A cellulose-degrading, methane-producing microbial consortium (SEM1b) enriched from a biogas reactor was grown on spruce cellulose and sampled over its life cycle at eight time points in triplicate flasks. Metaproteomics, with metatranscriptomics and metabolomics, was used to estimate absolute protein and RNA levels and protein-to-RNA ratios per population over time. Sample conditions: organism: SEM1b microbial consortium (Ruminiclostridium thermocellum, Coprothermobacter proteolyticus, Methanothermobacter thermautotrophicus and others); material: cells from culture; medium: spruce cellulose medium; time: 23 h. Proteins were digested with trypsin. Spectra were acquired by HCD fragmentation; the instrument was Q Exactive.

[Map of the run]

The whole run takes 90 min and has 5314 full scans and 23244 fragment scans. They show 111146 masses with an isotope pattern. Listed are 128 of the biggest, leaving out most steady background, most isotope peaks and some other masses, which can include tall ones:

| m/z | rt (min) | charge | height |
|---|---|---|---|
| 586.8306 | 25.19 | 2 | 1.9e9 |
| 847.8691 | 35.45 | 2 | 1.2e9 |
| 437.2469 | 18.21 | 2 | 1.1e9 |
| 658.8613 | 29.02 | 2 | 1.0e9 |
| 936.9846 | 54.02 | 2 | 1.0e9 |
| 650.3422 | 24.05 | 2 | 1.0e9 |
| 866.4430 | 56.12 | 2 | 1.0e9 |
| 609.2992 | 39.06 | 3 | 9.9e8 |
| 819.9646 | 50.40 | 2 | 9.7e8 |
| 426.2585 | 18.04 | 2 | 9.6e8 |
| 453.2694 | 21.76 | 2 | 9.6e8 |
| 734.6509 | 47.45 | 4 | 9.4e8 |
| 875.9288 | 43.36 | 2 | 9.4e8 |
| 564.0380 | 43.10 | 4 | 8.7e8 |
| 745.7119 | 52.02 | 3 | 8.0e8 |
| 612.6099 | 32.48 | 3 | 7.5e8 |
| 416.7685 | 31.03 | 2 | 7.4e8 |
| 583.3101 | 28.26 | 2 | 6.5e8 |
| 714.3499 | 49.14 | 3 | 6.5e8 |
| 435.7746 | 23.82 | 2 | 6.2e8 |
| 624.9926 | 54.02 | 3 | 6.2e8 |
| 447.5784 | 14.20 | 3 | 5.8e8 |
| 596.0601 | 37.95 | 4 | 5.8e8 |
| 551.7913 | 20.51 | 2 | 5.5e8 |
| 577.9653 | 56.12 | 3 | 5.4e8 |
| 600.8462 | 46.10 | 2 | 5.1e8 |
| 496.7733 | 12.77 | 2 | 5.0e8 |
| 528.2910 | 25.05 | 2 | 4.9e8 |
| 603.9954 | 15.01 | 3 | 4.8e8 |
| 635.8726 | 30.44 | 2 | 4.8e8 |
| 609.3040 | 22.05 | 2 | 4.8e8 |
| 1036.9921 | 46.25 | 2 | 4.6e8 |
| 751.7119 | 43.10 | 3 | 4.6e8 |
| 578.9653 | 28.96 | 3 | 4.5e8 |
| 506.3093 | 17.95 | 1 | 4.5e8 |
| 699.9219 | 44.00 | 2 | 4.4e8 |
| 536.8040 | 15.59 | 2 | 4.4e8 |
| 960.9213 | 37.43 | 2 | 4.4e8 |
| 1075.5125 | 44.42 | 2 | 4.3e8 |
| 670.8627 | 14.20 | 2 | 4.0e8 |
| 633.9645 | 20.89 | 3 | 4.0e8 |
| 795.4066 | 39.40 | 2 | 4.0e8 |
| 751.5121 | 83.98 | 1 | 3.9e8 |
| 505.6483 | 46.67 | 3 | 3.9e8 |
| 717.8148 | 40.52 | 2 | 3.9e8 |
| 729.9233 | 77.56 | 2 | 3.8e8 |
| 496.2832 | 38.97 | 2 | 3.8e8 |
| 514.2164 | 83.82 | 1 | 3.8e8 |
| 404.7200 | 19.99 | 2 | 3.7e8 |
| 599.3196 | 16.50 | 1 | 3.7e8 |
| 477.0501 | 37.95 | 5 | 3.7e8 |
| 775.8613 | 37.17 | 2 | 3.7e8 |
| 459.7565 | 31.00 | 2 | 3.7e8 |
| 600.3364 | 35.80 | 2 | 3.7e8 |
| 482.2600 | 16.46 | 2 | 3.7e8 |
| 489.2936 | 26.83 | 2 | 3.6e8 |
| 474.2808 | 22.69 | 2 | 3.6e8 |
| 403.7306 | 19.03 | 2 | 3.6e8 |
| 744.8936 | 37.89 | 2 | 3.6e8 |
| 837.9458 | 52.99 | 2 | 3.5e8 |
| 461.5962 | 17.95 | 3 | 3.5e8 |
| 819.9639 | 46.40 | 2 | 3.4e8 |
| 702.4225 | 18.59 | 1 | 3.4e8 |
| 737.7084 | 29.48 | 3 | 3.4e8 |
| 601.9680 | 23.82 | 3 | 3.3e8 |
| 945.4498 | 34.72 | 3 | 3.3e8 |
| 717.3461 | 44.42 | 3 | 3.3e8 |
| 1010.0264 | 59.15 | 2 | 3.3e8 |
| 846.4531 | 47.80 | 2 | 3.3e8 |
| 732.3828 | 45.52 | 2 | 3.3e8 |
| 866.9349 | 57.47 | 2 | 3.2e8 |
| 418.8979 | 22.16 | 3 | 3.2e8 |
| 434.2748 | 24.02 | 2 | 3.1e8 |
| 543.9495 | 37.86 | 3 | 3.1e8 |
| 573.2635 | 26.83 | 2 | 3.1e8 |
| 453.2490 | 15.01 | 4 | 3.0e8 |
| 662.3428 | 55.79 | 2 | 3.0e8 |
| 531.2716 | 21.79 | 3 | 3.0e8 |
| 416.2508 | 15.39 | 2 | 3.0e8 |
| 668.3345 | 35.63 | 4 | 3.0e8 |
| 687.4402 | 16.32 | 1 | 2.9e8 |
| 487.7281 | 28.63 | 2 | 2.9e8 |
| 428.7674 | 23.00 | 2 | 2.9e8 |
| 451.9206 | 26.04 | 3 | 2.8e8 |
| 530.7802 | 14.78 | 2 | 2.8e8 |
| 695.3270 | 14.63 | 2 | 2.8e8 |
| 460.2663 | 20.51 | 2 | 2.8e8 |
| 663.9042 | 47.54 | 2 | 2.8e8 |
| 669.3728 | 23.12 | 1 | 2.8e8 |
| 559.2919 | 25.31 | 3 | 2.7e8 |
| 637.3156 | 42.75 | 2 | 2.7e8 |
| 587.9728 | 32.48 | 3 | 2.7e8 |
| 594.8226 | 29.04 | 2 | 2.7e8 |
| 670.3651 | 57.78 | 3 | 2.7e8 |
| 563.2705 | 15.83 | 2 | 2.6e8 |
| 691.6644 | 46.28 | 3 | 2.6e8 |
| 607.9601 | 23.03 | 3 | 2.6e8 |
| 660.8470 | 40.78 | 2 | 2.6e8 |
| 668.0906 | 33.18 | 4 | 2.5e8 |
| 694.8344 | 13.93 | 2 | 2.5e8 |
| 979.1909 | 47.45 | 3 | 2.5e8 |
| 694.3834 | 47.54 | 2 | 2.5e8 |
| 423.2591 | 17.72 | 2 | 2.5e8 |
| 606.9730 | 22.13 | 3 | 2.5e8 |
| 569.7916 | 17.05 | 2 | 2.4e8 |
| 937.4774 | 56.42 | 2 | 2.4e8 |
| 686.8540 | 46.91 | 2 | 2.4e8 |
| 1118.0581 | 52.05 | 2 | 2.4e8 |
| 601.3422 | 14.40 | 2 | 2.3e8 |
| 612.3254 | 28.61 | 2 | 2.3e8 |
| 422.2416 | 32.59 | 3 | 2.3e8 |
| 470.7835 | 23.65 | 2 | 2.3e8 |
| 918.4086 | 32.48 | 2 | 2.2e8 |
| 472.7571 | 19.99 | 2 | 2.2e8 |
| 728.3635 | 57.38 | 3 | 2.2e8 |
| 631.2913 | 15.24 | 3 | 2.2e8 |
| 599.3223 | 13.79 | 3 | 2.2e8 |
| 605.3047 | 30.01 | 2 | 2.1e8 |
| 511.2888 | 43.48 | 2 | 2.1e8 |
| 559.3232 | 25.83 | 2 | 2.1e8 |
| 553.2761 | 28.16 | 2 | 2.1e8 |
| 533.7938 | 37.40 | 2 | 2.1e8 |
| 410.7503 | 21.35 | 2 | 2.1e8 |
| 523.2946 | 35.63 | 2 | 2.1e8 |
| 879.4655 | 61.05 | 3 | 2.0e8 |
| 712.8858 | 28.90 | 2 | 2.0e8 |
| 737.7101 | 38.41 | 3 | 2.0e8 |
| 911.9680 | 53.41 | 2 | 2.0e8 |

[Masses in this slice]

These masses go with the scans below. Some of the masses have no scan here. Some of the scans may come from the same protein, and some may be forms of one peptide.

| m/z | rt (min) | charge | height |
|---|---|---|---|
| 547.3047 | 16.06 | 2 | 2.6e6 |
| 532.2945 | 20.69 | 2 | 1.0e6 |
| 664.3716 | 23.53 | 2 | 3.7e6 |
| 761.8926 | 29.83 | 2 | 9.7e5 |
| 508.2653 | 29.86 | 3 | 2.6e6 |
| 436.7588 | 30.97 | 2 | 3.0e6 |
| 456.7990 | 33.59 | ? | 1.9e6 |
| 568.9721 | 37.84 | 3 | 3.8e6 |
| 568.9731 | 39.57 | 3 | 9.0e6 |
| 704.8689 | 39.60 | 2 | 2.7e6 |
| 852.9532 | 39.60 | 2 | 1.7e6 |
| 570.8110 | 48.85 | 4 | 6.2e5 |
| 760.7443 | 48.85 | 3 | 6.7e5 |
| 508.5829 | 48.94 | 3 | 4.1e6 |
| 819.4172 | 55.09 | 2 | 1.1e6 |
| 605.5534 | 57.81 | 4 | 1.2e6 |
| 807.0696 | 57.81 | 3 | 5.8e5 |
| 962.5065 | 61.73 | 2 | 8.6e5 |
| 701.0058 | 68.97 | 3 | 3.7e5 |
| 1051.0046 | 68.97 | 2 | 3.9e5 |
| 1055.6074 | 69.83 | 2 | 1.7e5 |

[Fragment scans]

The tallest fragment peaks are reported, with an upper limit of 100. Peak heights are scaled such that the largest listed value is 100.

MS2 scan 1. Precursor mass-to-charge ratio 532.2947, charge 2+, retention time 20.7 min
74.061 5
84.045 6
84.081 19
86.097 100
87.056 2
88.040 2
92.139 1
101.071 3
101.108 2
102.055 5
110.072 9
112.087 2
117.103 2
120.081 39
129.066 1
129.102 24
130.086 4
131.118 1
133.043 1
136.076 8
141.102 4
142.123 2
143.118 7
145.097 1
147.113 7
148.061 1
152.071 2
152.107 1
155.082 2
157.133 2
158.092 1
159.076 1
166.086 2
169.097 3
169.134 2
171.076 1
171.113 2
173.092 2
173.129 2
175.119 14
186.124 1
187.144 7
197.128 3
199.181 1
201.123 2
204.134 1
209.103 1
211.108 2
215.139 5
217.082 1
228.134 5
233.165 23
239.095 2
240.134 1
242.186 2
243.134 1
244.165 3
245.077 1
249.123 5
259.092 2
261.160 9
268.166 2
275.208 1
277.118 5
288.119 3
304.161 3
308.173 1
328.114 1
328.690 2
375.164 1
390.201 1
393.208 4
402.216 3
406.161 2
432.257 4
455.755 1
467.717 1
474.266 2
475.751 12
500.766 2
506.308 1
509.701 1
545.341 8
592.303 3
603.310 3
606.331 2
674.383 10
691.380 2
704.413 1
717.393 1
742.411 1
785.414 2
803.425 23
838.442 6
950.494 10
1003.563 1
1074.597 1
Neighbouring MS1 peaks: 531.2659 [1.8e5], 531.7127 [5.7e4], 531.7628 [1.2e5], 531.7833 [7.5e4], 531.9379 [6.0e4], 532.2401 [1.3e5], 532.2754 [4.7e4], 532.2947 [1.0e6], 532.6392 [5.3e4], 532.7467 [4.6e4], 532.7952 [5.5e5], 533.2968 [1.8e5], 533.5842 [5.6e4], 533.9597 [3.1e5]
Explained peaks: 175.119 (y1+), 304.161 (y2+), 432.257 (y3+), 545.341 (y4+), 674.383 (y5+), 803.425 (y6+), 402.216 (y6++), 950.494 (y7+), 475.751 (y7++), 261.160 (b2+), 390.201 (b3+), 158.092 (y1-NH3+), 328.690 (y5-H2O++), 785.414 (y6-H2O+), 393.208 (y6-H2O++), 742.411 (b6-H2O+), 233.165 (a2+), 215.139 (EL-CO internal), 242.186 (LK internal), 243.134 (EL internal), 249.123 (FE-CO internal), 259.092 (EE internal), 277.118 (FE internal), 406.161 (FEE internal), 84.045 (immonium E-H2O), 84.081 (immonium K-NH3), 86.097 (immonium L/I), 101.108 (immonium K), 102.055 (immonium E), 112.087 (immonium R-NH3), 120.081 (immonium F)
Putative peptide: IFEELKER
Confidence: firm, 99%
Close rivals: none in contention

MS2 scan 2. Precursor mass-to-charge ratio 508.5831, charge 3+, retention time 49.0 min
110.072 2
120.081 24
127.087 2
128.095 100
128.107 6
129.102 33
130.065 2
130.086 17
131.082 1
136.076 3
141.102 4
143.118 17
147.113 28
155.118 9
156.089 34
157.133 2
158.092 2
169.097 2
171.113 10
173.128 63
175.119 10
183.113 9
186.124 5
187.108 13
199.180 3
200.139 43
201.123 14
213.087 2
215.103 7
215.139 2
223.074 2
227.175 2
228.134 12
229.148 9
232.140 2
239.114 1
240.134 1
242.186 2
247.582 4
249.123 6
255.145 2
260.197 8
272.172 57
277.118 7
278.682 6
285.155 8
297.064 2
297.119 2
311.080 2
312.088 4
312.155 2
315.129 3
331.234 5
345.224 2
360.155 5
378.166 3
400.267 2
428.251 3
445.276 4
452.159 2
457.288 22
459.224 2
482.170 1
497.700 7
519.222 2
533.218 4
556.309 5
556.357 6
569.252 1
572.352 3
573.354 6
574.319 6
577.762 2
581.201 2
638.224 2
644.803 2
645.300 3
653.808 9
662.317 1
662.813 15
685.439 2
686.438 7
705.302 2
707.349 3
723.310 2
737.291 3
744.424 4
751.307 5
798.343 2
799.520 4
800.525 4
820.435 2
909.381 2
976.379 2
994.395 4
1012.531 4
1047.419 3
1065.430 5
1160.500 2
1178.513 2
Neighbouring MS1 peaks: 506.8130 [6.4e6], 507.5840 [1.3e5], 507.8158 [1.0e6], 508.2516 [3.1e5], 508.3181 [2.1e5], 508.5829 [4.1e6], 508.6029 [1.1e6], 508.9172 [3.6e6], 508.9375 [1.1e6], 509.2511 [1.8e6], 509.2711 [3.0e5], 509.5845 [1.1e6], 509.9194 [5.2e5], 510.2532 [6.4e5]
Explained peaks: none
Putative peptide: not identified

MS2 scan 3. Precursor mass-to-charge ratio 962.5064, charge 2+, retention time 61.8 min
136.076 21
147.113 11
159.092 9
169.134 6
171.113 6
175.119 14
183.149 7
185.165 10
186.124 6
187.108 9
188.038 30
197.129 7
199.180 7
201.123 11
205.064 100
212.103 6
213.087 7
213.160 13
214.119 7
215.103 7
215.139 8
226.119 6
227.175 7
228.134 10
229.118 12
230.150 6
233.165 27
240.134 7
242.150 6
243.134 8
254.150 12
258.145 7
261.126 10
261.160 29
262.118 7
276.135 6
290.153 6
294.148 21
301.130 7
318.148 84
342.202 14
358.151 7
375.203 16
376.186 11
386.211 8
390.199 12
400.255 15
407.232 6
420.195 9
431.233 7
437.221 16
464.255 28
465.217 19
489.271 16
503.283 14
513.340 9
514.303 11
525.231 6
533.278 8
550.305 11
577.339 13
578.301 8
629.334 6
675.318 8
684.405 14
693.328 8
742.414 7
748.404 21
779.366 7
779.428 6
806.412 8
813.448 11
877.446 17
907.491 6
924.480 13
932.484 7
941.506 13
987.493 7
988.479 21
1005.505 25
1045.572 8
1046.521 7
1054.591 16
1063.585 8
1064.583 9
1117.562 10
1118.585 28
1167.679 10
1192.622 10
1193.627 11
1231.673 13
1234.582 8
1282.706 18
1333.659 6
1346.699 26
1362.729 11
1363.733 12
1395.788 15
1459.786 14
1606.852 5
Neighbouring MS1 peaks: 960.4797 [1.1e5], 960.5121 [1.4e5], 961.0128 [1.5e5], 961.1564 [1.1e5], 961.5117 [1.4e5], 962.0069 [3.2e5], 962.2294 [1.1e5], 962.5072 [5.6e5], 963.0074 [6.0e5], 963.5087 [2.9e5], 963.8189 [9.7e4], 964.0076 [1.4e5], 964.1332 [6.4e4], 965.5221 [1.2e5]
Explained peaks: 147.113 (y1+), 294.148 (y2+), 407.232 (y3+), 464.255 (y4+), 577.339 (y5+), 748.404 (y7+), 877.446 (y8+), 1005.505 (y9+), 1118.585 (y10+), 1231.673 (y11+), 1346.699 (y12+), 1459.786 (y13+), 1606.852 (y14+), 205.064 (b2+), 318.148 (b3+), 465.217 (b4+), 578.301 (b5+), 693.328 (b6+), 806.412 (b7+), 230.150 (y2-CH4SO+), 400.255 (y4-CH4SO+), 513.340 (y5-CH4SO+), 684.405 (y7-CH4SO+), 813.448 (y8-CH4SO+), 941.506 (y9-CH4SO+), 987.493 (y9-H2O+), 988.479 (y9-NH3+), 1054.591 (y10-CH4SO+), 1167.679 (y11-CH4SO+), 1282.706 (y12-CH4SO+), 1395.788 (y13-CH4SO+), 254.150 (b3-CH4SO+), 514.303 (b5-CH4SO+), 629.334 (b6-CH4SO+), 675.318 (b6-H2O+), 742.414 (b7-CH4SO+), 290.153 (a3+), 437.221 (a4+), 550.305 (a5+), 342.202 (LDL internal), 376.186 (FLD internal), 431.233 (LGLM(ox) internal), 489.271 (LFLD internal)
Putative peptide: GM(ox)LFLDLIQEGNLGLM(ox)K
Confidence: firm, 99%
Close rivals: none in contention

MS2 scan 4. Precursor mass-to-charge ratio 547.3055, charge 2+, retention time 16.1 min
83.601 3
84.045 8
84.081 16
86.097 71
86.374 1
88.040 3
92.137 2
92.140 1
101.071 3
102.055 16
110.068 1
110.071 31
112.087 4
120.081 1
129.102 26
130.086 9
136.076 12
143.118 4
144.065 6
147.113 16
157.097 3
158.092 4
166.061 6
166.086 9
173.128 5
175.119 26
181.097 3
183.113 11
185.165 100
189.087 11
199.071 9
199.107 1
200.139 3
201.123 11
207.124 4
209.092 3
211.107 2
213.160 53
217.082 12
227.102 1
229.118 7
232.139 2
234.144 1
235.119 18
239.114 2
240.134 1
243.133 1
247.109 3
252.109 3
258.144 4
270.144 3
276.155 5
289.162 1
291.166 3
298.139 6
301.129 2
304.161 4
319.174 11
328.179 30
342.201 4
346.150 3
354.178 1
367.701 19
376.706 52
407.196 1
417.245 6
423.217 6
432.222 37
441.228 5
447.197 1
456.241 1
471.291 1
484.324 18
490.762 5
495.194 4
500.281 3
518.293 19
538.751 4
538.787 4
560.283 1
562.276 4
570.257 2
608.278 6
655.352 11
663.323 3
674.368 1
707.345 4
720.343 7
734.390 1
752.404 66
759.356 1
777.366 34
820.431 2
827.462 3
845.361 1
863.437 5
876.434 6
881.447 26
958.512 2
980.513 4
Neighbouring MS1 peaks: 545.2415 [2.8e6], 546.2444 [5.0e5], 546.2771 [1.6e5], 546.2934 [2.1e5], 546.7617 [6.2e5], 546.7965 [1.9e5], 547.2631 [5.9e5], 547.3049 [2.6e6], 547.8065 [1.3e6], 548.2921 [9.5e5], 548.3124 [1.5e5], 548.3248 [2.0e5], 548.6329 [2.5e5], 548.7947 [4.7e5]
Explained peaks: 175.119 (y1+), 304.161 (y2+), 417.245 (y3+), 518.293 (y4+), 655.352 (y5+), 328.179 (y5++), 752.404 (y6+), 376.706 (y6++), 881.447 (y7+), 441.228 (y7++), 980.513 (y8+), 490.762 (y8++), 213.160 (b2+), 342.201 (b3+), 158.092 (y1-NH3+), 500.281 (y4-H2O+), 319.174 (y5-H2O++), 734.390 (y6-H2O+), 367.701 (y6-H2O++), 863.437 (y7-H2O+), 432.222 (y7-H2O++), 185.165 (a2+), 538.787 (p-NH3++), 199.107 (EP-CO internal), 201.123 (VE-CO internal), 207.124 (PH-CO internal), 209.092 (EP-H2O internal), 211.107 (VE-H2O internal), 227.102 (EP internal), 229.118 (VE internal), 235.119 (PH internal), 239.114 (HT internal), 243.133 (IE internal), 84.045 (immonium E-H2O), 86.097 (immonium L/I), 102.055 (immonium E), 110.071 (immonium H), 112.087 (immonium R-NH3)
Putative peptide: LVEPHTIER
Confidence: firm, 99%
Close rivals: none in contention

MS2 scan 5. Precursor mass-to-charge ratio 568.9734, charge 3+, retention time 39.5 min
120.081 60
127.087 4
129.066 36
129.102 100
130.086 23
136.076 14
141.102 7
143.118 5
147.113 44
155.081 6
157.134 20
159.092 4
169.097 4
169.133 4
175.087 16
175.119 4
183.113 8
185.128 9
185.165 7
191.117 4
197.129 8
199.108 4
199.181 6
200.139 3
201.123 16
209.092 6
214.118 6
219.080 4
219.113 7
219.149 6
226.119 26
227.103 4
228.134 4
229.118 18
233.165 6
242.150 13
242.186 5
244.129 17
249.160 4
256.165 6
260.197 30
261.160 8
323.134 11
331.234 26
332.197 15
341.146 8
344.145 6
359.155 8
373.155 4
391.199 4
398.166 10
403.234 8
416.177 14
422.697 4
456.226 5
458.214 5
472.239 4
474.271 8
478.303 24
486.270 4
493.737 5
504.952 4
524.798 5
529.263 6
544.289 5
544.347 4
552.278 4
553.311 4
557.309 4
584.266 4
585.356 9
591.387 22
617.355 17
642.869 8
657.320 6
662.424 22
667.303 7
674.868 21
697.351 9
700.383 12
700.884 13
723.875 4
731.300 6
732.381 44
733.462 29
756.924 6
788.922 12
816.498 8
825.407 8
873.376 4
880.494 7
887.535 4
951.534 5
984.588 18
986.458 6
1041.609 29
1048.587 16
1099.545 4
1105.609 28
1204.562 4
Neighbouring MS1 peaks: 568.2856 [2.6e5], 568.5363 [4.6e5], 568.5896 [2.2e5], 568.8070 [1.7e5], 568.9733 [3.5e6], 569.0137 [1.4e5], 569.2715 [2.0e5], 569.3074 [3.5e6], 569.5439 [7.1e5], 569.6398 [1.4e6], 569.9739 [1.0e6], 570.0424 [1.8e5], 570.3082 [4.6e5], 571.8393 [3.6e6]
Explained peaks: 147.113 (y1+), 260.197 (y2+), 331.234 (y3+), 478.303 (y4+), 591.387 (y5+), 662.424 (y6+), 733.462 (y7+), 880.494 (y8+), 951.534 (y9+), 1048.587 (y10+), 524.798 (y10++), 1105.609 (y11+), 553.311 (y11++), 617.355 (y12++), 674.868 (y13++), 732.381 (y14++), 788.922 (y15++), 129.066 (b2+), 242.150 (b3+), 657.320 (b7+), 825.407 (b9+), 129.102 (y1-H2O+), 130.086 (y1-NH3+), 242.186 (y2-H2O+), 816.498 (y8-CH4SO+), 887.535 (y9-CH4SO+), 984.588 (y10-CH4SO+), 1041.609 (y11-CH4SO+), 585.356 (y12-CH4SO++), 642.869 (y13-CH4SO++), 700.383 (y14-CH4SO++), 723.875 (y14-NH3++), 756.924 (y15-CH4SO++), 127.087 (GP-CO internal), 141.102 (PA-CO internal), 155.081 (GP internal), 157.134 (AI-CO internal), 169.097 (PA internal), 185.128 (AI internal), 191.117 (FA-CO internal), 201.123 (ID-CO internal), 219.080 (AM(ox) internal), 219.113 (FA internal), 226.119 (GPA internal), 229.118 (ID internal), 233.165 (LF-CO internal), 244.129 (DK internal), 256.165 (AAL internal), 261.160 (LF internal), 332.197 (ALF internal), 344.145 (IDD internal), 359.155 (DDK internal), 373.155 (GPAM(ox) internal), 403.234 (AALF internal), 416.177 (DDKG internal), 472.239 (IDDK internal), 120.081 (immonium F), 700.884 (y14-CH4SO++ M+1)
Putative peptide: GAIDDKGPAM(ox)AALFALK
Confidence: firm, 99%
Close rivals: none in contention

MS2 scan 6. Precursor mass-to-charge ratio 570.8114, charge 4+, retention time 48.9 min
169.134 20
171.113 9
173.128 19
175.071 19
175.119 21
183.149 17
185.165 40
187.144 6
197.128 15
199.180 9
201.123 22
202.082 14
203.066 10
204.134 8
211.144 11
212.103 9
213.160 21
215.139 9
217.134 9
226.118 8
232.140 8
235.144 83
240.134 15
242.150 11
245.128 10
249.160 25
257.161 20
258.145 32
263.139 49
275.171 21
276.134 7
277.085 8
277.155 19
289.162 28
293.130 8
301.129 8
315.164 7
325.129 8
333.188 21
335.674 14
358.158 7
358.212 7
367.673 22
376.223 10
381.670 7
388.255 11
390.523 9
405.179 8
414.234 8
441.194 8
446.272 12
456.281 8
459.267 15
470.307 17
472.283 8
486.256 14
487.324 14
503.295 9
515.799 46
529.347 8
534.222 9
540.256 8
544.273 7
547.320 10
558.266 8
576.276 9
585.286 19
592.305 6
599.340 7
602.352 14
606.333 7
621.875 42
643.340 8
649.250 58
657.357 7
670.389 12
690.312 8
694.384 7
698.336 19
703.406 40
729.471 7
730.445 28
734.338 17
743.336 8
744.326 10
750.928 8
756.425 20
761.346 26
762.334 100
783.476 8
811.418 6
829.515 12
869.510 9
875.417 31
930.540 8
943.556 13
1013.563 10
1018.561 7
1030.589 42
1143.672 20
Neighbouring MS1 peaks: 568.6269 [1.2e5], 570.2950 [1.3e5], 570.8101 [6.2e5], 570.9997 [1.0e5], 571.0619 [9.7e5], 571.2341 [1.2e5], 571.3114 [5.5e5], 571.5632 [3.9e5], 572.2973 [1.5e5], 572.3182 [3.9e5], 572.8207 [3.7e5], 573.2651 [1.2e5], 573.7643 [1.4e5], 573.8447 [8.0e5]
Explained peaks: 275.171 (y2+), 388.255 (y3+), 487.324 (y4+), 602.352 (y5+), 730.445 (y6+), 829.515 (y7+), 943.556 (y8+), 472.283 (y8++), 1030.589 (y9+), 515.799 (y9++), 1143.672 (y10+), 621.875 (y11++), 703.406 (y12++), 277.085 (b2+), 405.179 (b3+), 534.222 (b4+), 649.250 (b5+), 325.129 (b5++), 762.334 (b6+), 381.670 (b6++), 875.417 (b7+), 257.161 (y2-H2O+), 258.145 (y2-NH3+), 1013.563 (y9-NH3+), 698.336 (b6-CH4SO+), 744.326 (b6-H2O+), 811.418 (b7-CH4SO+), 734.338 (a6+), 315.164 (ISN internal), 358.158 (EDI internal), 376.223 (LYV internal), 414.234 (VISN internal), 456.281 (KDVI internal), 486.256 (KEDI internal)
Putative peptide: M(ox)EKEDILYVISNVKDVIQK
Confidence: firm, 99%
Close rivals: none in contention

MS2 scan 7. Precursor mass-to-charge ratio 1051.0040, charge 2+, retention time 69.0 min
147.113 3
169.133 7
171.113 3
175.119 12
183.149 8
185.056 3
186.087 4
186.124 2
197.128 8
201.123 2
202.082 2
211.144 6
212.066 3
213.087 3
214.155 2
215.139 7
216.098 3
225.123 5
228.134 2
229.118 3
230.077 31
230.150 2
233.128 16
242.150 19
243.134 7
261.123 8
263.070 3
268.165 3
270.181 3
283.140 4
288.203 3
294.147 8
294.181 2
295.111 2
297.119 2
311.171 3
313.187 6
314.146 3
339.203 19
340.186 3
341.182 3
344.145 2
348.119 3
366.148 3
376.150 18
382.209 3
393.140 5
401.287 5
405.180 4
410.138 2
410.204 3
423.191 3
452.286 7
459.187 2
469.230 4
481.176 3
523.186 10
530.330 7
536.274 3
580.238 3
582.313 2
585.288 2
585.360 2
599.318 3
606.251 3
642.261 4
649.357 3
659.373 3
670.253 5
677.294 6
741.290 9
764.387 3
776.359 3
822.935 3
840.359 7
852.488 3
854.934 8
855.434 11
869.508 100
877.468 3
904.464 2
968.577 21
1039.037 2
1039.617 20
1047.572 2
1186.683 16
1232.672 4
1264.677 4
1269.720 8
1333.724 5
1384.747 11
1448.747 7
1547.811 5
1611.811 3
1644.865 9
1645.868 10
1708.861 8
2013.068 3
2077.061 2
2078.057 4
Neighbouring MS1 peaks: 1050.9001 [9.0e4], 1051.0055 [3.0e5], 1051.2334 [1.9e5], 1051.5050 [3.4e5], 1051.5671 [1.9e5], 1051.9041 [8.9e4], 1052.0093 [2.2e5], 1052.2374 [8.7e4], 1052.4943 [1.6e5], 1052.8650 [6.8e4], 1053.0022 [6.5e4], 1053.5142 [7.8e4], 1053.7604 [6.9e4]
Explained peaks: 175.119 (y1+), 288.203 (y2+), 401.287 (y3+), 530.330 (y4+), 659.373 (y5+), 869.508 (y7+), 968.577 (y8+), 1039.617 (y9+), 1186.683 (y10+), 1333.724 (y11+), 1448.747 (y12+), 1611.811 (y13+), 1708.861 (y14+), 854.934 (y14++), 230.077 (b2+), 393.140 (b3+), 852.488 (y7-NH3+), 1269.720 (y11-CH4SO+), 1384.747 (y12-CH4SO+), 1547.811 (y13-CH4SO+), 1644.865 (y14-CH4SO+), 822.935 (y14-CH4SO++), 212.066 (b2-H2O+), 202.082 (a2+), 268.165 (AVP internal), 340.186 (PLE internal), 366.148 (M(ox)FA internal), 376.150 (PYN(deam) internal), 410.138 (N(deam)M(ox)F internal), 469.230 (PLEE internal), 481.176 (N(deam)M(ox)FA internal), 523.186 (PYN(deam)M(ox) internal), 582.313 (PLEEI internal), 670.253 (PYN(deam)M(ox)F internal), 741.290 (PYN(deam)M(ox)FA internal), 855.434 (y14++ M+1), 1645.868 (y14-CH4SO+ M+1)
Putative peptide: DNYPYN(deam)M(ox)FAVPLEEIIR
Confidence: firm, 99%
Close rivals: none in contention

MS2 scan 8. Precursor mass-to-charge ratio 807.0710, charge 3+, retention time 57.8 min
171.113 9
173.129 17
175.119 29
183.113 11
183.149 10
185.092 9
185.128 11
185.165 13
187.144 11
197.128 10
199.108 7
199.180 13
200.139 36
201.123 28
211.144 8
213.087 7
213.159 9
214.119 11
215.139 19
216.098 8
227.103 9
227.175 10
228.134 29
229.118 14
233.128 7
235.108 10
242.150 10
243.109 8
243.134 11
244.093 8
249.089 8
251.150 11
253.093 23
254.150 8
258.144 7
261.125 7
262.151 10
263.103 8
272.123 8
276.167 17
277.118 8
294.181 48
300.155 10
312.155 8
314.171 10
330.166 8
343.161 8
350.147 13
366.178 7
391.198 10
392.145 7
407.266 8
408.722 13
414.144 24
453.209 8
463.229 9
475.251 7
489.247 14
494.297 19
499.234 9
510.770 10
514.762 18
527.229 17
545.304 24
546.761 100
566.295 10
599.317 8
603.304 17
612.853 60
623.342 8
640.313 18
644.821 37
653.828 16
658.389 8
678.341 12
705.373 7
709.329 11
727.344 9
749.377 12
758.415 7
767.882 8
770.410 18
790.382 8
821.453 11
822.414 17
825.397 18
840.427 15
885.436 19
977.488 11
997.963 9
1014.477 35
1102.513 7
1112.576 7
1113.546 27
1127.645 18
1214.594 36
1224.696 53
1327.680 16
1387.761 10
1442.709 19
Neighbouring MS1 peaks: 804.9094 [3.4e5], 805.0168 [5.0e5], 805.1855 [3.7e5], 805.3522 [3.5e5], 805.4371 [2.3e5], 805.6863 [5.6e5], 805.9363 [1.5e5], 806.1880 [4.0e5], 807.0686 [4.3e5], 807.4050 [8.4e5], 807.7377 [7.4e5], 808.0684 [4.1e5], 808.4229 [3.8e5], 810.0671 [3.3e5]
Explained peaks: 294.181 (y2+), 407.266 (y3+), 494.297 (y4+), 623.342 (y5+), 770.410 (y6+), 885.436 (y7+), 1014.477 (y8+), 1113.546 (y9+), 1214.594 (y10+), 1327.680 (y11+), 1442.709 (y12+), 790.382 (y13++), 414.144 (b3+), 527.229 (b4+), 640.313 (b5+), 727.344 (b6+), 840.427 (b7+), 977.488 (b8+), 489.247 (b8++), 546.761 (b9++), 603.304 (b10++), 653.828 (b11++), 767.882 (b13++), 825.397 (b14++), 499.234 (y8-NH3++), 213.087 (b2-CH4SO+), 350.147 (b3-CH4SO+), 463.229 (b4-CH4SO+), 709.329 (b6-H2O+), 822.414 (b7-H2O+), 644.821 (b11-H2O++), 997.963 (b17-H2O++), 249.089 (a2+), 173.129 (IS-CO internal), 183.113 (IS-H2O internal), 187.144 (LT-CO internal), 197.128 (LT-H2O internal), 199.180 (LI-CO internal), 201.123 (IS internal), 215.139 (LT internal), 227.175 (LI internal), 229.118 (DL internal), 235.108 (DF-CO internal), 251.150 (HL internal), 253.093 (HD internal), 263.103 (DF internal), 277.118 (FE internal), 312.155 (DLT-H2O internal), 330.166 (DLT internal), 366.178 (LHD internal), 392.145 (EDF internal), 453.209 (SLHD internal)
Putative peptide: M(ox)EHLISLHDLTVEDFESIFK
Confidence: firm, 99%
Close rivals: none in contention
Looks chimeric with: NIYPPIDVLQSLSR [z=2] - 175.119 (y1+), 228.134 (b2+), 262.151 (y2+), 391.198 (b3+), 1127.645 (y10+), 1224.696 (y11+), 1387.761 (y12+)

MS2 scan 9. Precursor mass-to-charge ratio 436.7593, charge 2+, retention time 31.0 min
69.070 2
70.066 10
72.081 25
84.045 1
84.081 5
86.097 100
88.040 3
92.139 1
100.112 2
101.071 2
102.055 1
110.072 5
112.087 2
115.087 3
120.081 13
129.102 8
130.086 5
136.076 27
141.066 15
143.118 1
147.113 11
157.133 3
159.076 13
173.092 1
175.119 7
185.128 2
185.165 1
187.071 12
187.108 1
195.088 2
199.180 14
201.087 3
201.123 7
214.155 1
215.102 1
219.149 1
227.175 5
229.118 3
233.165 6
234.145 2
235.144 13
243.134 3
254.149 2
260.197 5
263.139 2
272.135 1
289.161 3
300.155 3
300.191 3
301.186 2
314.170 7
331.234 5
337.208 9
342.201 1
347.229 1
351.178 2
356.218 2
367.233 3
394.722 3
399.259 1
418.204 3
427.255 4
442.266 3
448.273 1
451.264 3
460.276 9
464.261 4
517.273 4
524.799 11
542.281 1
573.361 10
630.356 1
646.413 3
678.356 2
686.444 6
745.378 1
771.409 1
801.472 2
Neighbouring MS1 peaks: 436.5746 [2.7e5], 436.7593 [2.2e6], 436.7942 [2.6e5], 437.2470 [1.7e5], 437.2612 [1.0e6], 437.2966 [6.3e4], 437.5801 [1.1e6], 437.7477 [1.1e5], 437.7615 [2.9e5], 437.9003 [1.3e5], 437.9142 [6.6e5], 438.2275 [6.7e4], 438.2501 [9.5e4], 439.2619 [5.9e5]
Explained peaks: 147.113 (y1+), 260.197 (y2+), 331.234 (y3+), 460.276 (y4+), 573.361 (y5+), 686.444 (y6+), 187.071 (b2+), 300.155 (b3+), 542.281 (b5+), 129.102 (y1-H2O+), 130.086 (y1-NH3+), 442.266 (y4-H2O+), 88.040 (a1+), 159.076 (a2+), 314.170 (IEA internal), 356.218 (IIE internal), 427.255 (AIIE internal), 84.045 (immonium E-H2O), 84.081 (immonium K-NH3), 86.097 (immonium L/I), 102.055 (immonium E)
Putative peptide: DAIIEAIK
Confidence: firm, 99%
Close rivals: none in contention

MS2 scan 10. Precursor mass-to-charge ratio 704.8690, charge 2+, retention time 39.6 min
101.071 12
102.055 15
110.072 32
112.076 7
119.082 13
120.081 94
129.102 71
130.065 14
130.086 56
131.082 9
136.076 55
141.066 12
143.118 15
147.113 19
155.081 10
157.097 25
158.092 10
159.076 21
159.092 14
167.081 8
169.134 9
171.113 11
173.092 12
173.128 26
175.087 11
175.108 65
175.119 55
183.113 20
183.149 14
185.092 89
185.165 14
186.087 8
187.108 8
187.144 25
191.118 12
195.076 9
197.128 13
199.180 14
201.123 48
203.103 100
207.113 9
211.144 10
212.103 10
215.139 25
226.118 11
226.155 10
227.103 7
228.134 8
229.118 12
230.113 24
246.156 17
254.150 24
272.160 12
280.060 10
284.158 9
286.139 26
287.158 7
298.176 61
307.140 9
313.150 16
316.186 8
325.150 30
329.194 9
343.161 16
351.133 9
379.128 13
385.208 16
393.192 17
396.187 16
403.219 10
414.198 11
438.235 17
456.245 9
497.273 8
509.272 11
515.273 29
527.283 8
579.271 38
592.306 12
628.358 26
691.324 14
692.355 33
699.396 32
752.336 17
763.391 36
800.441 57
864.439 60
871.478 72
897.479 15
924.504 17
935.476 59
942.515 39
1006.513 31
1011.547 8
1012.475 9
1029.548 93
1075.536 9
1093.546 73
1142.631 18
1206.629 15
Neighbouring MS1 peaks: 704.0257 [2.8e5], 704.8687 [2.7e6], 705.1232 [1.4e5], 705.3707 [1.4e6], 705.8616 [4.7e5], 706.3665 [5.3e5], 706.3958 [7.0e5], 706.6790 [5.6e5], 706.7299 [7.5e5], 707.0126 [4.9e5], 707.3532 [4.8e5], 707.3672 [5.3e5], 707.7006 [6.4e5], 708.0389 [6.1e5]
Explained peaks: 175.119 (y1+), 246.156 (y2+), 393.192 (y3+), 579.271 (y4+), 692.355 (y5+), 763.391 (y6+), 864.439 (y7+), 935.476 (y8+), 1006.513 (y9+), 1093.546 (y10+), 1206.629 (y11+), 203.103 (b2+), 316.186 (b3+), 403.219 (b4+), 158.092 (y1-NH3+), 329.194 (y3-CH4SO+), 515.273 (y4-CH4SO+), 628.358 (y5-CH4SO+), 699.396 (y6-CH4SO+), 800.441 (y7-CH4SO+), 871.478 (y8-CH4SO+), 942.515 (y9-CH4SO+), 1029.548 (y10-CH4SO+), 1075.536 (y10-H2O+), 1142.631 (y11-CH4SO+), 185.092 (b2-H2O+), 298.176 (b3-H2O+), 385.208 (b4-H2O+), 456.245 (b5-H2O+), 527.283 (b6-H2O+), 175.108 (a2+), 212.103 (SAA-H2O internal), 230.113 (SAA internal), 254.150 (ISA-H2O internal), 272.160 (ISA internal), 159.092 (immonium W)
Putative peptide: TTISAATALWM(ox)AR
Confidence: firm, 99%
Close rivals: none in contention

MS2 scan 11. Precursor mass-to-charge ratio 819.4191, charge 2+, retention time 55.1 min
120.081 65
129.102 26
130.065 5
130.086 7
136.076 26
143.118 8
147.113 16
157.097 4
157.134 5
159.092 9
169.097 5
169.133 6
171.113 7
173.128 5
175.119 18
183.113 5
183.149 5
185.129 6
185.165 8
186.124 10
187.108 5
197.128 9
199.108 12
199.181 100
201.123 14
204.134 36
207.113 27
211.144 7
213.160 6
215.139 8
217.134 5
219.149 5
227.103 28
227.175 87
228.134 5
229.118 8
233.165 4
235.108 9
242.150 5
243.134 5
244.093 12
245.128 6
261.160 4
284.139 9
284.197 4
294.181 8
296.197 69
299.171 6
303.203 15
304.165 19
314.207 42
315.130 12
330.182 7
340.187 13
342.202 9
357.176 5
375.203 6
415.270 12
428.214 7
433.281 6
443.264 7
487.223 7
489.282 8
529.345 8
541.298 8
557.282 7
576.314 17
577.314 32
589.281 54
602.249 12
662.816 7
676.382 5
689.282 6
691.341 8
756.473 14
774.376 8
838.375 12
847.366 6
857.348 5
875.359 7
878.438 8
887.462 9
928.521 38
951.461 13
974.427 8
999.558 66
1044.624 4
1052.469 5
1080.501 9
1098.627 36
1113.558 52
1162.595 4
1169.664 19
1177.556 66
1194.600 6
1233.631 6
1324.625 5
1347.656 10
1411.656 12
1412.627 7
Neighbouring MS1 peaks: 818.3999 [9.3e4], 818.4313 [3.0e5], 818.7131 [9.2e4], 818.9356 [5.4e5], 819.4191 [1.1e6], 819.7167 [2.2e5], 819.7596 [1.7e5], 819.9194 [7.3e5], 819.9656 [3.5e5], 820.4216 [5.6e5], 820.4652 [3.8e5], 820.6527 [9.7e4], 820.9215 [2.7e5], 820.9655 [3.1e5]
Explained peaks: 147.113 (y1+), 204.134 (y2+), 303.203 (y3+), 489.282 (y4+), 576.314 (y5+), 691.341 (y6+), 838.375 (y7+), 951.461 (y8+), 1080.501 (y9+), 1177.556 (y10+), 589.281 (y10++), 1324.625 (y11+), 662.816 (y11++), 1411.656 (y12+), 227.175 (b2+), 314.207 (b3+), 129.102 (y1-H2O+), 130.086 (y1-NH3+), 186.124 (y2-H2O+), 187.108 (y2-NH3+), 774.376 (y7-CH4SO+), 887.462 (y8-CH4SO+), 1113.558 (y10-CH4SO+), 557.282 (y10-CH4SO++), 1347.656 (y12-CH4SO+), 296.197 (b3-H2O+), 443.264 (b4-H2O+), 199.181 (a2+), 157.097 (VG internal), 173.128 (LS-CO internal), 183.113 (LS-H2O internal), 199.108 (PE-CO internal), 201.123 (LS internal), 207.113 (SF-CO internal), 215.139 (EI-CO internal), 217.134 (FP-CO internal), 227.103 (PE internal), 235.108 (SF internal), 243.134 (EI internal), 245.128 (FP internal), 340.187 (PEI internal), 487.223 (PEIM(ox) internal), 602.249 (PEIM(ox)D internal), 689.282 (PEIM(ox)DS internal), 120.081 (immonium F), 159.092 (immonium W)
Putative peptide: LLSFPEIM(ox)DSWVGK
Confidence: firm, 99%
Close rivals: none in contention

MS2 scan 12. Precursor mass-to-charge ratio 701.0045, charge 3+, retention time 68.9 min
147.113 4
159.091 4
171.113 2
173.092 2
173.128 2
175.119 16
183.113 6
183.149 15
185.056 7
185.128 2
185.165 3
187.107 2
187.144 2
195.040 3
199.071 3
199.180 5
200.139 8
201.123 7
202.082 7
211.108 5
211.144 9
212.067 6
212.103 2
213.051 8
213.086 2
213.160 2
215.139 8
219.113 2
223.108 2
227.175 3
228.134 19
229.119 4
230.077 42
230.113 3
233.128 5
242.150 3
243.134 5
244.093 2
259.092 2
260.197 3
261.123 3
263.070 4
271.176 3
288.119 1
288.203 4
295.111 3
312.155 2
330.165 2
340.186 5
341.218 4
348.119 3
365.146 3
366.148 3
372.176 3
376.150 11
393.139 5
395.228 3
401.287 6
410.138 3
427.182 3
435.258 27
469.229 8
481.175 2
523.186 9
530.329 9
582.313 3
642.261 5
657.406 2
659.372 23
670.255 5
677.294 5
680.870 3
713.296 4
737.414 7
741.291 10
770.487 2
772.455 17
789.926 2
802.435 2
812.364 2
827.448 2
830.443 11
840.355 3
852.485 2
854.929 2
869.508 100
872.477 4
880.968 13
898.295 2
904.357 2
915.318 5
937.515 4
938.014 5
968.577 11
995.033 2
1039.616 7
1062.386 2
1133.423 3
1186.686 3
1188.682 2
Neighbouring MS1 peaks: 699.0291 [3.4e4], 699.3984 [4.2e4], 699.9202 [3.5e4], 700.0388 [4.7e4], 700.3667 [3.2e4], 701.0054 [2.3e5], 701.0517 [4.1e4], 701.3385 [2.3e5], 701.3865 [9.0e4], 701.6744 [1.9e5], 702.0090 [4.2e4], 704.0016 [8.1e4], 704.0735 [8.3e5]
Same neutral mass as scan 7, at another charge and at about the same time. Shared peaks include scan 7's y3+, y4+, y5+, y7+, y8+, y9+, y10+ and y14++.
Explained peaks: 175.119 (y1+), 288.203 (y2+), 401.287 (y3+), 530.329 (y4+), 659.372 (y5+), 772.455 (y6+), 869.508 (y7+), 435.258 (y7++), 968.577 (y8+), 1039.616 (y9+), 1186.686 (y10+), 854.929 (y14++), 230.077 (b2+), 393.139 (b3+), 915.318 (b7+), 1062.386 (b8+), 1133.423 (b9+), 271.176 (y2-NH3+), 852.485 (y7-NH3+), 212.067 (b2-H2O+), 213.051 (b2-NH3+), 898.295 (b7-NH3+), 202.082 (a2+), 365.146 (a3+), 171.113 (AV internal), 183.149 (PL-CO internal), 199.180 (II-CO internal), 211.144 (PL internal), 215.139 (LE-CO internal), 219.113 (FA internal), 227.175 (II internal), 233.128 (YP-CO internal), 243.134 (LE internal), 259.092 (EE internal), 261.123 (YP internal), 263.070 (N(deam)M(ox) internal), 295.111 (M(ox)F internal), 340.186 (PLE internal), 366.148 (M(ox)FA internal), 372.176 (LEE internal), 376.150 (PYN(deam) internal), 410.138 (N(deam)M(ox)F internal), 469.229 (PLEE internal), 481.175 (N(deam)M(ox)FA internal), 523.186 (PYN(deam)M(ox) internal), 582.313 (PLEEI internal), 670.255 (PYN(deam)M(ox)F internal), 741.291 (PYN(deam)M(ox)FA internal)
Putative peptide: DNYPYN(deam)M(ox)FAVPLEEIIR
Confidence: good, 90%
Close rivals: none in contention

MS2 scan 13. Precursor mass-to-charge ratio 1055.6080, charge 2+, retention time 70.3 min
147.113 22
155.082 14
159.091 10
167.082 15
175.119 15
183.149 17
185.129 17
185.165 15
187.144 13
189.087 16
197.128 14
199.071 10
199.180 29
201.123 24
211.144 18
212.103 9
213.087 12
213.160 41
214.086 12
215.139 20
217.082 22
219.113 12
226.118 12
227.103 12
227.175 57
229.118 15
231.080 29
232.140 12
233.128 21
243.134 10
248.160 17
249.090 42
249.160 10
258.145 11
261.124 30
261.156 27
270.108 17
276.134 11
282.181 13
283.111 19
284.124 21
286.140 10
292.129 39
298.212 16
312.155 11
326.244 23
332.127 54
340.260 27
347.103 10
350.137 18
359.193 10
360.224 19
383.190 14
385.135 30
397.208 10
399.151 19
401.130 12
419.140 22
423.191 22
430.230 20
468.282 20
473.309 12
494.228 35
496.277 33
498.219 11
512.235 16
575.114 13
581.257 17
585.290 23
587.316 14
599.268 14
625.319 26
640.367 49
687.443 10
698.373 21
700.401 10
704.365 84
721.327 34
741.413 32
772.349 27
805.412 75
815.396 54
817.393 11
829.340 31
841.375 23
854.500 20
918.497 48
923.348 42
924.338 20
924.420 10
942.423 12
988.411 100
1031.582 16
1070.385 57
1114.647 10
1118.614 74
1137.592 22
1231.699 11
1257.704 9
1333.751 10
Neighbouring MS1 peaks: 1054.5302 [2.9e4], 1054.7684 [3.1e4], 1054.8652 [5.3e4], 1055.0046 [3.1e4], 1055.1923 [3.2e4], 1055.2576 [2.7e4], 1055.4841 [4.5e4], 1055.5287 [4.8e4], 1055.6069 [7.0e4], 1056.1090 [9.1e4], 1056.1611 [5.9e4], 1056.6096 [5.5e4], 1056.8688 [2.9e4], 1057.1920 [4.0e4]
Explained peaks: none
Putative peptide: unidentified

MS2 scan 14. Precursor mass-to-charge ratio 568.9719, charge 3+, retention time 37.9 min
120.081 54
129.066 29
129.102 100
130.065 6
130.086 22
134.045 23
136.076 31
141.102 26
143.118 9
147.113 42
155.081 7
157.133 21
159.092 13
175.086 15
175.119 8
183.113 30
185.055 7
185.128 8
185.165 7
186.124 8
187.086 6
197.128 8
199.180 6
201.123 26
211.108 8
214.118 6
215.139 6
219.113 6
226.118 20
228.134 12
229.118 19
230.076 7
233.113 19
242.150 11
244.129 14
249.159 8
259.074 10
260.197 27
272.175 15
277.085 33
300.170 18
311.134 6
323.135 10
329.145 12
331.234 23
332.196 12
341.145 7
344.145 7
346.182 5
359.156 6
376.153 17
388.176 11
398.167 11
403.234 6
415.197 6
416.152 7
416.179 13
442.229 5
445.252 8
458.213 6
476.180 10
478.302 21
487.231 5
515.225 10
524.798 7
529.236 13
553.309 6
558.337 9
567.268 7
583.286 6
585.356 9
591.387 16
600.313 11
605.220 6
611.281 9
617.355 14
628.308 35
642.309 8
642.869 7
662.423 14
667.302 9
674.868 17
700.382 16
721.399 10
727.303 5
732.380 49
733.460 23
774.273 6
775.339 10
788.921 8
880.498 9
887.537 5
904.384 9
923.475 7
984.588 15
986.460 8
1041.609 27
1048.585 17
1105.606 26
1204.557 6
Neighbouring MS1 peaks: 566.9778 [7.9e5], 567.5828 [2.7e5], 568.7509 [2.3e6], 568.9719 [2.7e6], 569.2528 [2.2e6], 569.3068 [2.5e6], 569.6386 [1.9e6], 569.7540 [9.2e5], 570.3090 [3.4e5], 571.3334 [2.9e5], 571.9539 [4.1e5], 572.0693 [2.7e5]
Same precursor as scan 5, but 2 min earlier. The peaks in common include that scan's y10+, y10++, y11+, y11++, y12++, y13++, y14++ and y15++.
Explained peaks: 147.113 (y1+), 260.197 (y2+), 331.234 (y3+), 478.302 (y4+), 591.387 (y5+), 662.423 (y6+), 733.460 (y7+), 880.498 (y8+), 1048.585 (y10+), 524.798 (y10++), 1105.606 (y11+), 553.309 (y11++), 617.355 (y12++), 674.868 (y13++), 732.380 (y14++), 788.921 (y15++), 129.066 (b2+), 242.150 (b3+), 129.102 (y1-H2O+), 130.086 (y1-NH3+), 887.537 (y9-CH4SO+), 984.588 (y10-CH4SO+), 1041.609 (y11-CH4SO+), 585.356 (y12-CH4SO++), 642.869 (y13-CH4SO++), 700.382 (y14-CH4SO++), 226.118 (GPA internal), 332.196 (ALF internal), 344.145 (IDD internal), 359.156 (DDK internal), 403.234 (AALF internal), 416.179 (DDKG internal), 120.081 (immonium F)
Putative peptide: GAIDDKGPAM(ox)AALFALK
Confidence: firm, 99%
Close rivals: none in contention

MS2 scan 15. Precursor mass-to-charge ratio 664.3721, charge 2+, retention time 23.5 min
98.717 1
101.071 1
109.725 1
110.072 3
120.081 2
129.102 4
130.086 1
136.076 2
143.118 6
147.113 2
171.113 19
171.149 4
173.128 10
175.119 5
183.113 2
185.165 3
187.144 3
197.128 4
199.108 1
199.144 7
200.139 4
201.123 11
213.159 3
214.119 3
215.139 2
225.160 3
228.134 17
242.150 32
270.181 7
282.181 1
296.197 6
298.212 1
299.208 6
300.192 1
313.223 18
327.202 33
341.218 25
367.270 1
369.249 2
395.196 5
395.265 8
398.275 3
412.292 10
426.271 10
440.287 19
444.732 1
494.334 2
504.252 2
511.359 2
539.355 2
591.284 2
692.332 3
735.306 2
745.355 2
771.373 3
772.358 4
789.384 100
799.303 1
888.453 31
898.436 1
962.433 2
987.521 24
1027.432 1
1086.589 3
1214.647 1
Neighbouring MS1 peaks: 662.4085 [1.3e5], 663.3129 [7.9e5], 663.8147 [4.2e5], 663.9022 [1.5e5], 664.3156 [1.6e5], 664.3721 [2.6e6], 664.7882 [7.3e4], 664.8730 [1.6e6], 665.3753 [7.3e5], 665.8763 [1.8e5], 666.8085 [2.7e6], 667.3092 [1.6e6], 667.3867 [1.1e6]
Explained peaks: 175.119 (y1+), 504.252 (y5+), 591.284 (y6+), 692.332 (y7+), 789.384 (y8+), 395.196 (y8++), 888.453 (y9+), 444.732 (y9++), 987.521 (y10+), 1086.589 (y11+), 1214.647 (y13+), 171.113 (b2+), 242.150 (b3+), 341.218 (b4+), 440.287 (b5+), 539.355 (b6+), 771.373 (y8-H2O+), 772.358 (y8-NH3+), 143.118 (a2+), 313.223 (a4+), 412.292 (a5+), 511.359 (a6+), 171.149 (VV-CO internal), 197.128 (VP internal), 199.108 (PT internal), 199.144 (VV internal), 228.134 (GAV internal), 270.181 (AVV internal), 296.197 (VVP internal), 298.212 (VVV internal), 327.202 (GAVV internal), 369.249 (AVVV internal), 395.265 (VVVP internal)
Putative peptide: LGAVVVPTSGGNTR
Confidence: firm, 99%
Close rivals: none in contention

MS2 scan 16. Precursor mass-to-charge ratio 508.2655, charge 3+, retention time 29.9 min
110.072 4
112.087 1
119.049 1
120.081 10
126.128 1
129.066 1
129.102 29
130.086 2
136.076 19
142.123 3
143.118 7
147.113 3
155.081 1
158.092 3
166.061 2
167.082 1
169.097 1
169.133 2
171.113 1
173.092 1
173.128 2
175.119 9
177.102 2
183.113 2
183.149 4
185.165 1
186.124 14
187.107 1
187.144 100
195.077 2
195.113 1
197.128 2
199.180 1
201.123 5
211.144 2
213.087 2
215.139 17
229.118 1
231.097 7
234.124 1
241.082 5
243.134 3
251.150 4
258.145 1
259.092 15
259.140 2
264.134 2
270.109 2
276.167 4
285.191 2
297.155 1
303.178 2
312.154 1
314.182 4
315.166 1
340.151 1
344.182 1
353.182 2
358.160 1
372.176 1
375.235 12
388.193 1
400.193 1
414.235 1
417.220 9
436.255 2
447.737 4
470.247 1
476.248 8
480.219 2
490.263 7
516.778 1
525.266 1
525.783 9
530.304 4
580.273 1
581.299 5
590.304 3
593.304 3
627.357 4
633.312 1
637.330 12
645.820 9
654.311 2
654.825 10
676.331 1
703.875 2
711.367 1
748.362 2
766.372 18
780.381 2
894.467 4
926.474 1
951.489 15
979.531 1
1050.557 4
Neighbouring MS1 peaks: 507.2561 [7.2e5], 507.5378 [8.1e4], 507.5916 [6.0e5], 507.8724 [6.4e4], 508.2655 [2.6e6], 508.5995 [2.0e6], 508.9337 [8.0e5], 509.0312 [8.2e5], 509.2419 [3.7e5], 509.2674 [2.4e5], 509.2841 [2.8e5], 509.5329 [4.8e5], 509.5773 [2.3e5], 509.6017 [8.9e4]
Explained peaks: 175.119 (y1+), 276.167 (y2+), 375.235 (y3+), 490.263 (y4+), 637.330 (y5+), 766.372 (y6+), 894.467 (y7+), 447.737 (y7++), 951.489 (y8+), 476.248 (y8++), 1050.557 (y9+), 525.783 (y9++), 590.304 (y10++), 654.825 (y11++), 711.367 (y12++), 215.139 (b2+), 344.182 (b3+), 158.092 (y1-NH3+), 259.140 (y2-NH3+), 748.362 (y6-H2O+), 516.778 (y9-H2O++), 581.299 (y10-H2O++), 645.820 (y11-H2O++), 197.128 (b2-H2O+), 187.144 (a2+), 173.128 (VT-CO internal), 183.113 (VT-H2O internal), 186.124 (GK internal), 201.123 (VT internal), 229.118 (EV internal), 231.097 (EE-CO internal), 241.082 (EE-H2O internal), 243.134 (LE internal), 258.145 (KE internal), 259.092 (EE internal), 285.191 (VGK internal), 297.155 (GKE-H2O internal), 315.166 (GKE internal), 340.151 (EEV-H2O internal), 358.160 (EEV internal), 372.176 (LEE internal), 414.235 (EVGK internal), 112.087 (immonium R-NH3), 120.081 (immonium F)
Putative peptide: TLEEVGKEFDVTR
Confidence: firm, 99%
Close rivals: none in contention

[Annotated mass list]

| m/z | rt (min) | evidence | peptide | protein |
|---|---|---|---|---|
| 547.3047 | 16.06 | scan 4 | LVEPHTIER | Phenylacetate-coenzyme A ligase (F4LWL2) |
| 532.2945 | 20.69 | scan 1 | IFEELKER | UDP-4-keto-6-deoxy-N-acetylglucosamine 4-aminotransferase (A3DHJ4) |
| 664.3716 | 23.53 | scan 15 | LGAVVVPTSGGNTR | Phenylacetate-coenzyme A ligase (F4LWL2) |
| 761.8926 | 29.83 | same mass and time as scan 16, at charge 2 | TLEEVGKEFDVTR | sigA |
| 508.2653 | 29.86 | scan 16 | TLEEVGKEFDVTR | sigA |
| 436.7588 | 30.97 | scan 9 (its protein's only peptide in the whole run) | DAIIEAIK | ushA (rests on one peptide) |
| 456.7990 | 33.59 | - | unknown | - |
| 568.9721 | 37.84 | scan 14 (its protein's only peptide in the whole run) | GAIDDKGPAM(ox)AALFALK | ytjP (rests on one peptide) |
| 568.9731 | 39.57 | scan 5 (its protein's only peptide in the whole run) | GAIDDKGPAM(ox)AALFALK | ytjP (rests on one peptide) |
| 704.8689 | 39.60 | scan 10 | TTISAATALWM(ox)AR | MTH_1511 |
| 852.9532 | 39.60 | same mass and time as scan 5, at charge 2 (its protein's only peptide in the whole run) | GAIDDKGPAM(ox)AALFALK | ytjP (rests on one peptide) |
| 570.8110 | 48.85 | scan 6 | M(ox)EKEDILYVISNVKDVIQK | UDP-4-keto-6-deoxy-N-acetylglucosamine 4-aminotransferase (A3DHJ4) |
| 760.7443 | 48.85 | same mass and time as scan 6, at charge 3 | M(ox)EKEDILYVISNVKDVIQK | UDP-4-keto-6-deoxy-N-acetylglucosamine 4-aminotransferase (A3DHJ4) |
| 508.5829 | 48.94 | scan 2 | unknown | - |
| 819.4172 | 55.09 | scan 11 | LLSFPEIM(ox)DSWVGK | MTH_1511 |
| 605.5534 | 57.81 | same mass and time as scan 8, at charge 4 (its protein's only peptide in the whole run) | M(ox)EHLISLHDLTVEDFESIFK | Ornithine carbamoyltransferase (A3DGL1) (rests on one peptide) |
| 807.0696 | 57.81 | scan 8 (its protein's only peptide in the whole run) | M(ox)EHLISLHDLTVEDFESIFK | Ornithine carbamoyltransferase (A3DGL1) (rests on one peptide) |
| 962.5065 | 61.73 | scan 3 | GM(ox)LFLDLIQEGNLGLM(ox)K | sigA |
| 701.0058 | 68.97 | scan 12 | DNYPYN(deam)M(ox)FAVPLEEIIR | Phenylacetate-coenzyme A ligase (F4LWL2) |
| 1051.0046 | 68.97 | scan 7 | DNYPYN(deam)M(ox)FAVPLEEIIR | Phenylacetate-coenzyme A ligase (F4LWL2) |
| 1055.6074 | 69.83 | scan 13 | unknown | - |

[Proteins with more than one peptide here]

- Scans 1 and 6: 2 peptides of UDP-4-keto-6-deoxy-N-acetylglucosamine 4-aminotransferase (Cthe_2221, A3DHJ4, Acetivibrio thermocellus). These scans cover residues 315-322 and 368-386 of its 389 residues.
- Scans 3 and 16: 2 peptides of RNA polymerase sigma factor SigA (sigA, A0A1H2T0D5, Tepidimicrobium xylanilyticum). These scans cover residues 156-172 and 330-342 of its 370 residues.
- Scans 4, 7, 12 and 15: 3 peptides of Phenylacetate-coenzyme A ligase (TEPIRE1_0787, F4LWL2, Tepidanaerobacter acetatoxydans). These scans cover residues 70-86, 151-164 and 410-418 of its 432 residues.
- Scans 10 and 11: 2 peptides of Putative arsenical pump-driving ATPase (MTH_1511, O27555, Methanothermobacter thermautotrophicus). These scans cover residues 28-40 and 155-168 of its 324 residues.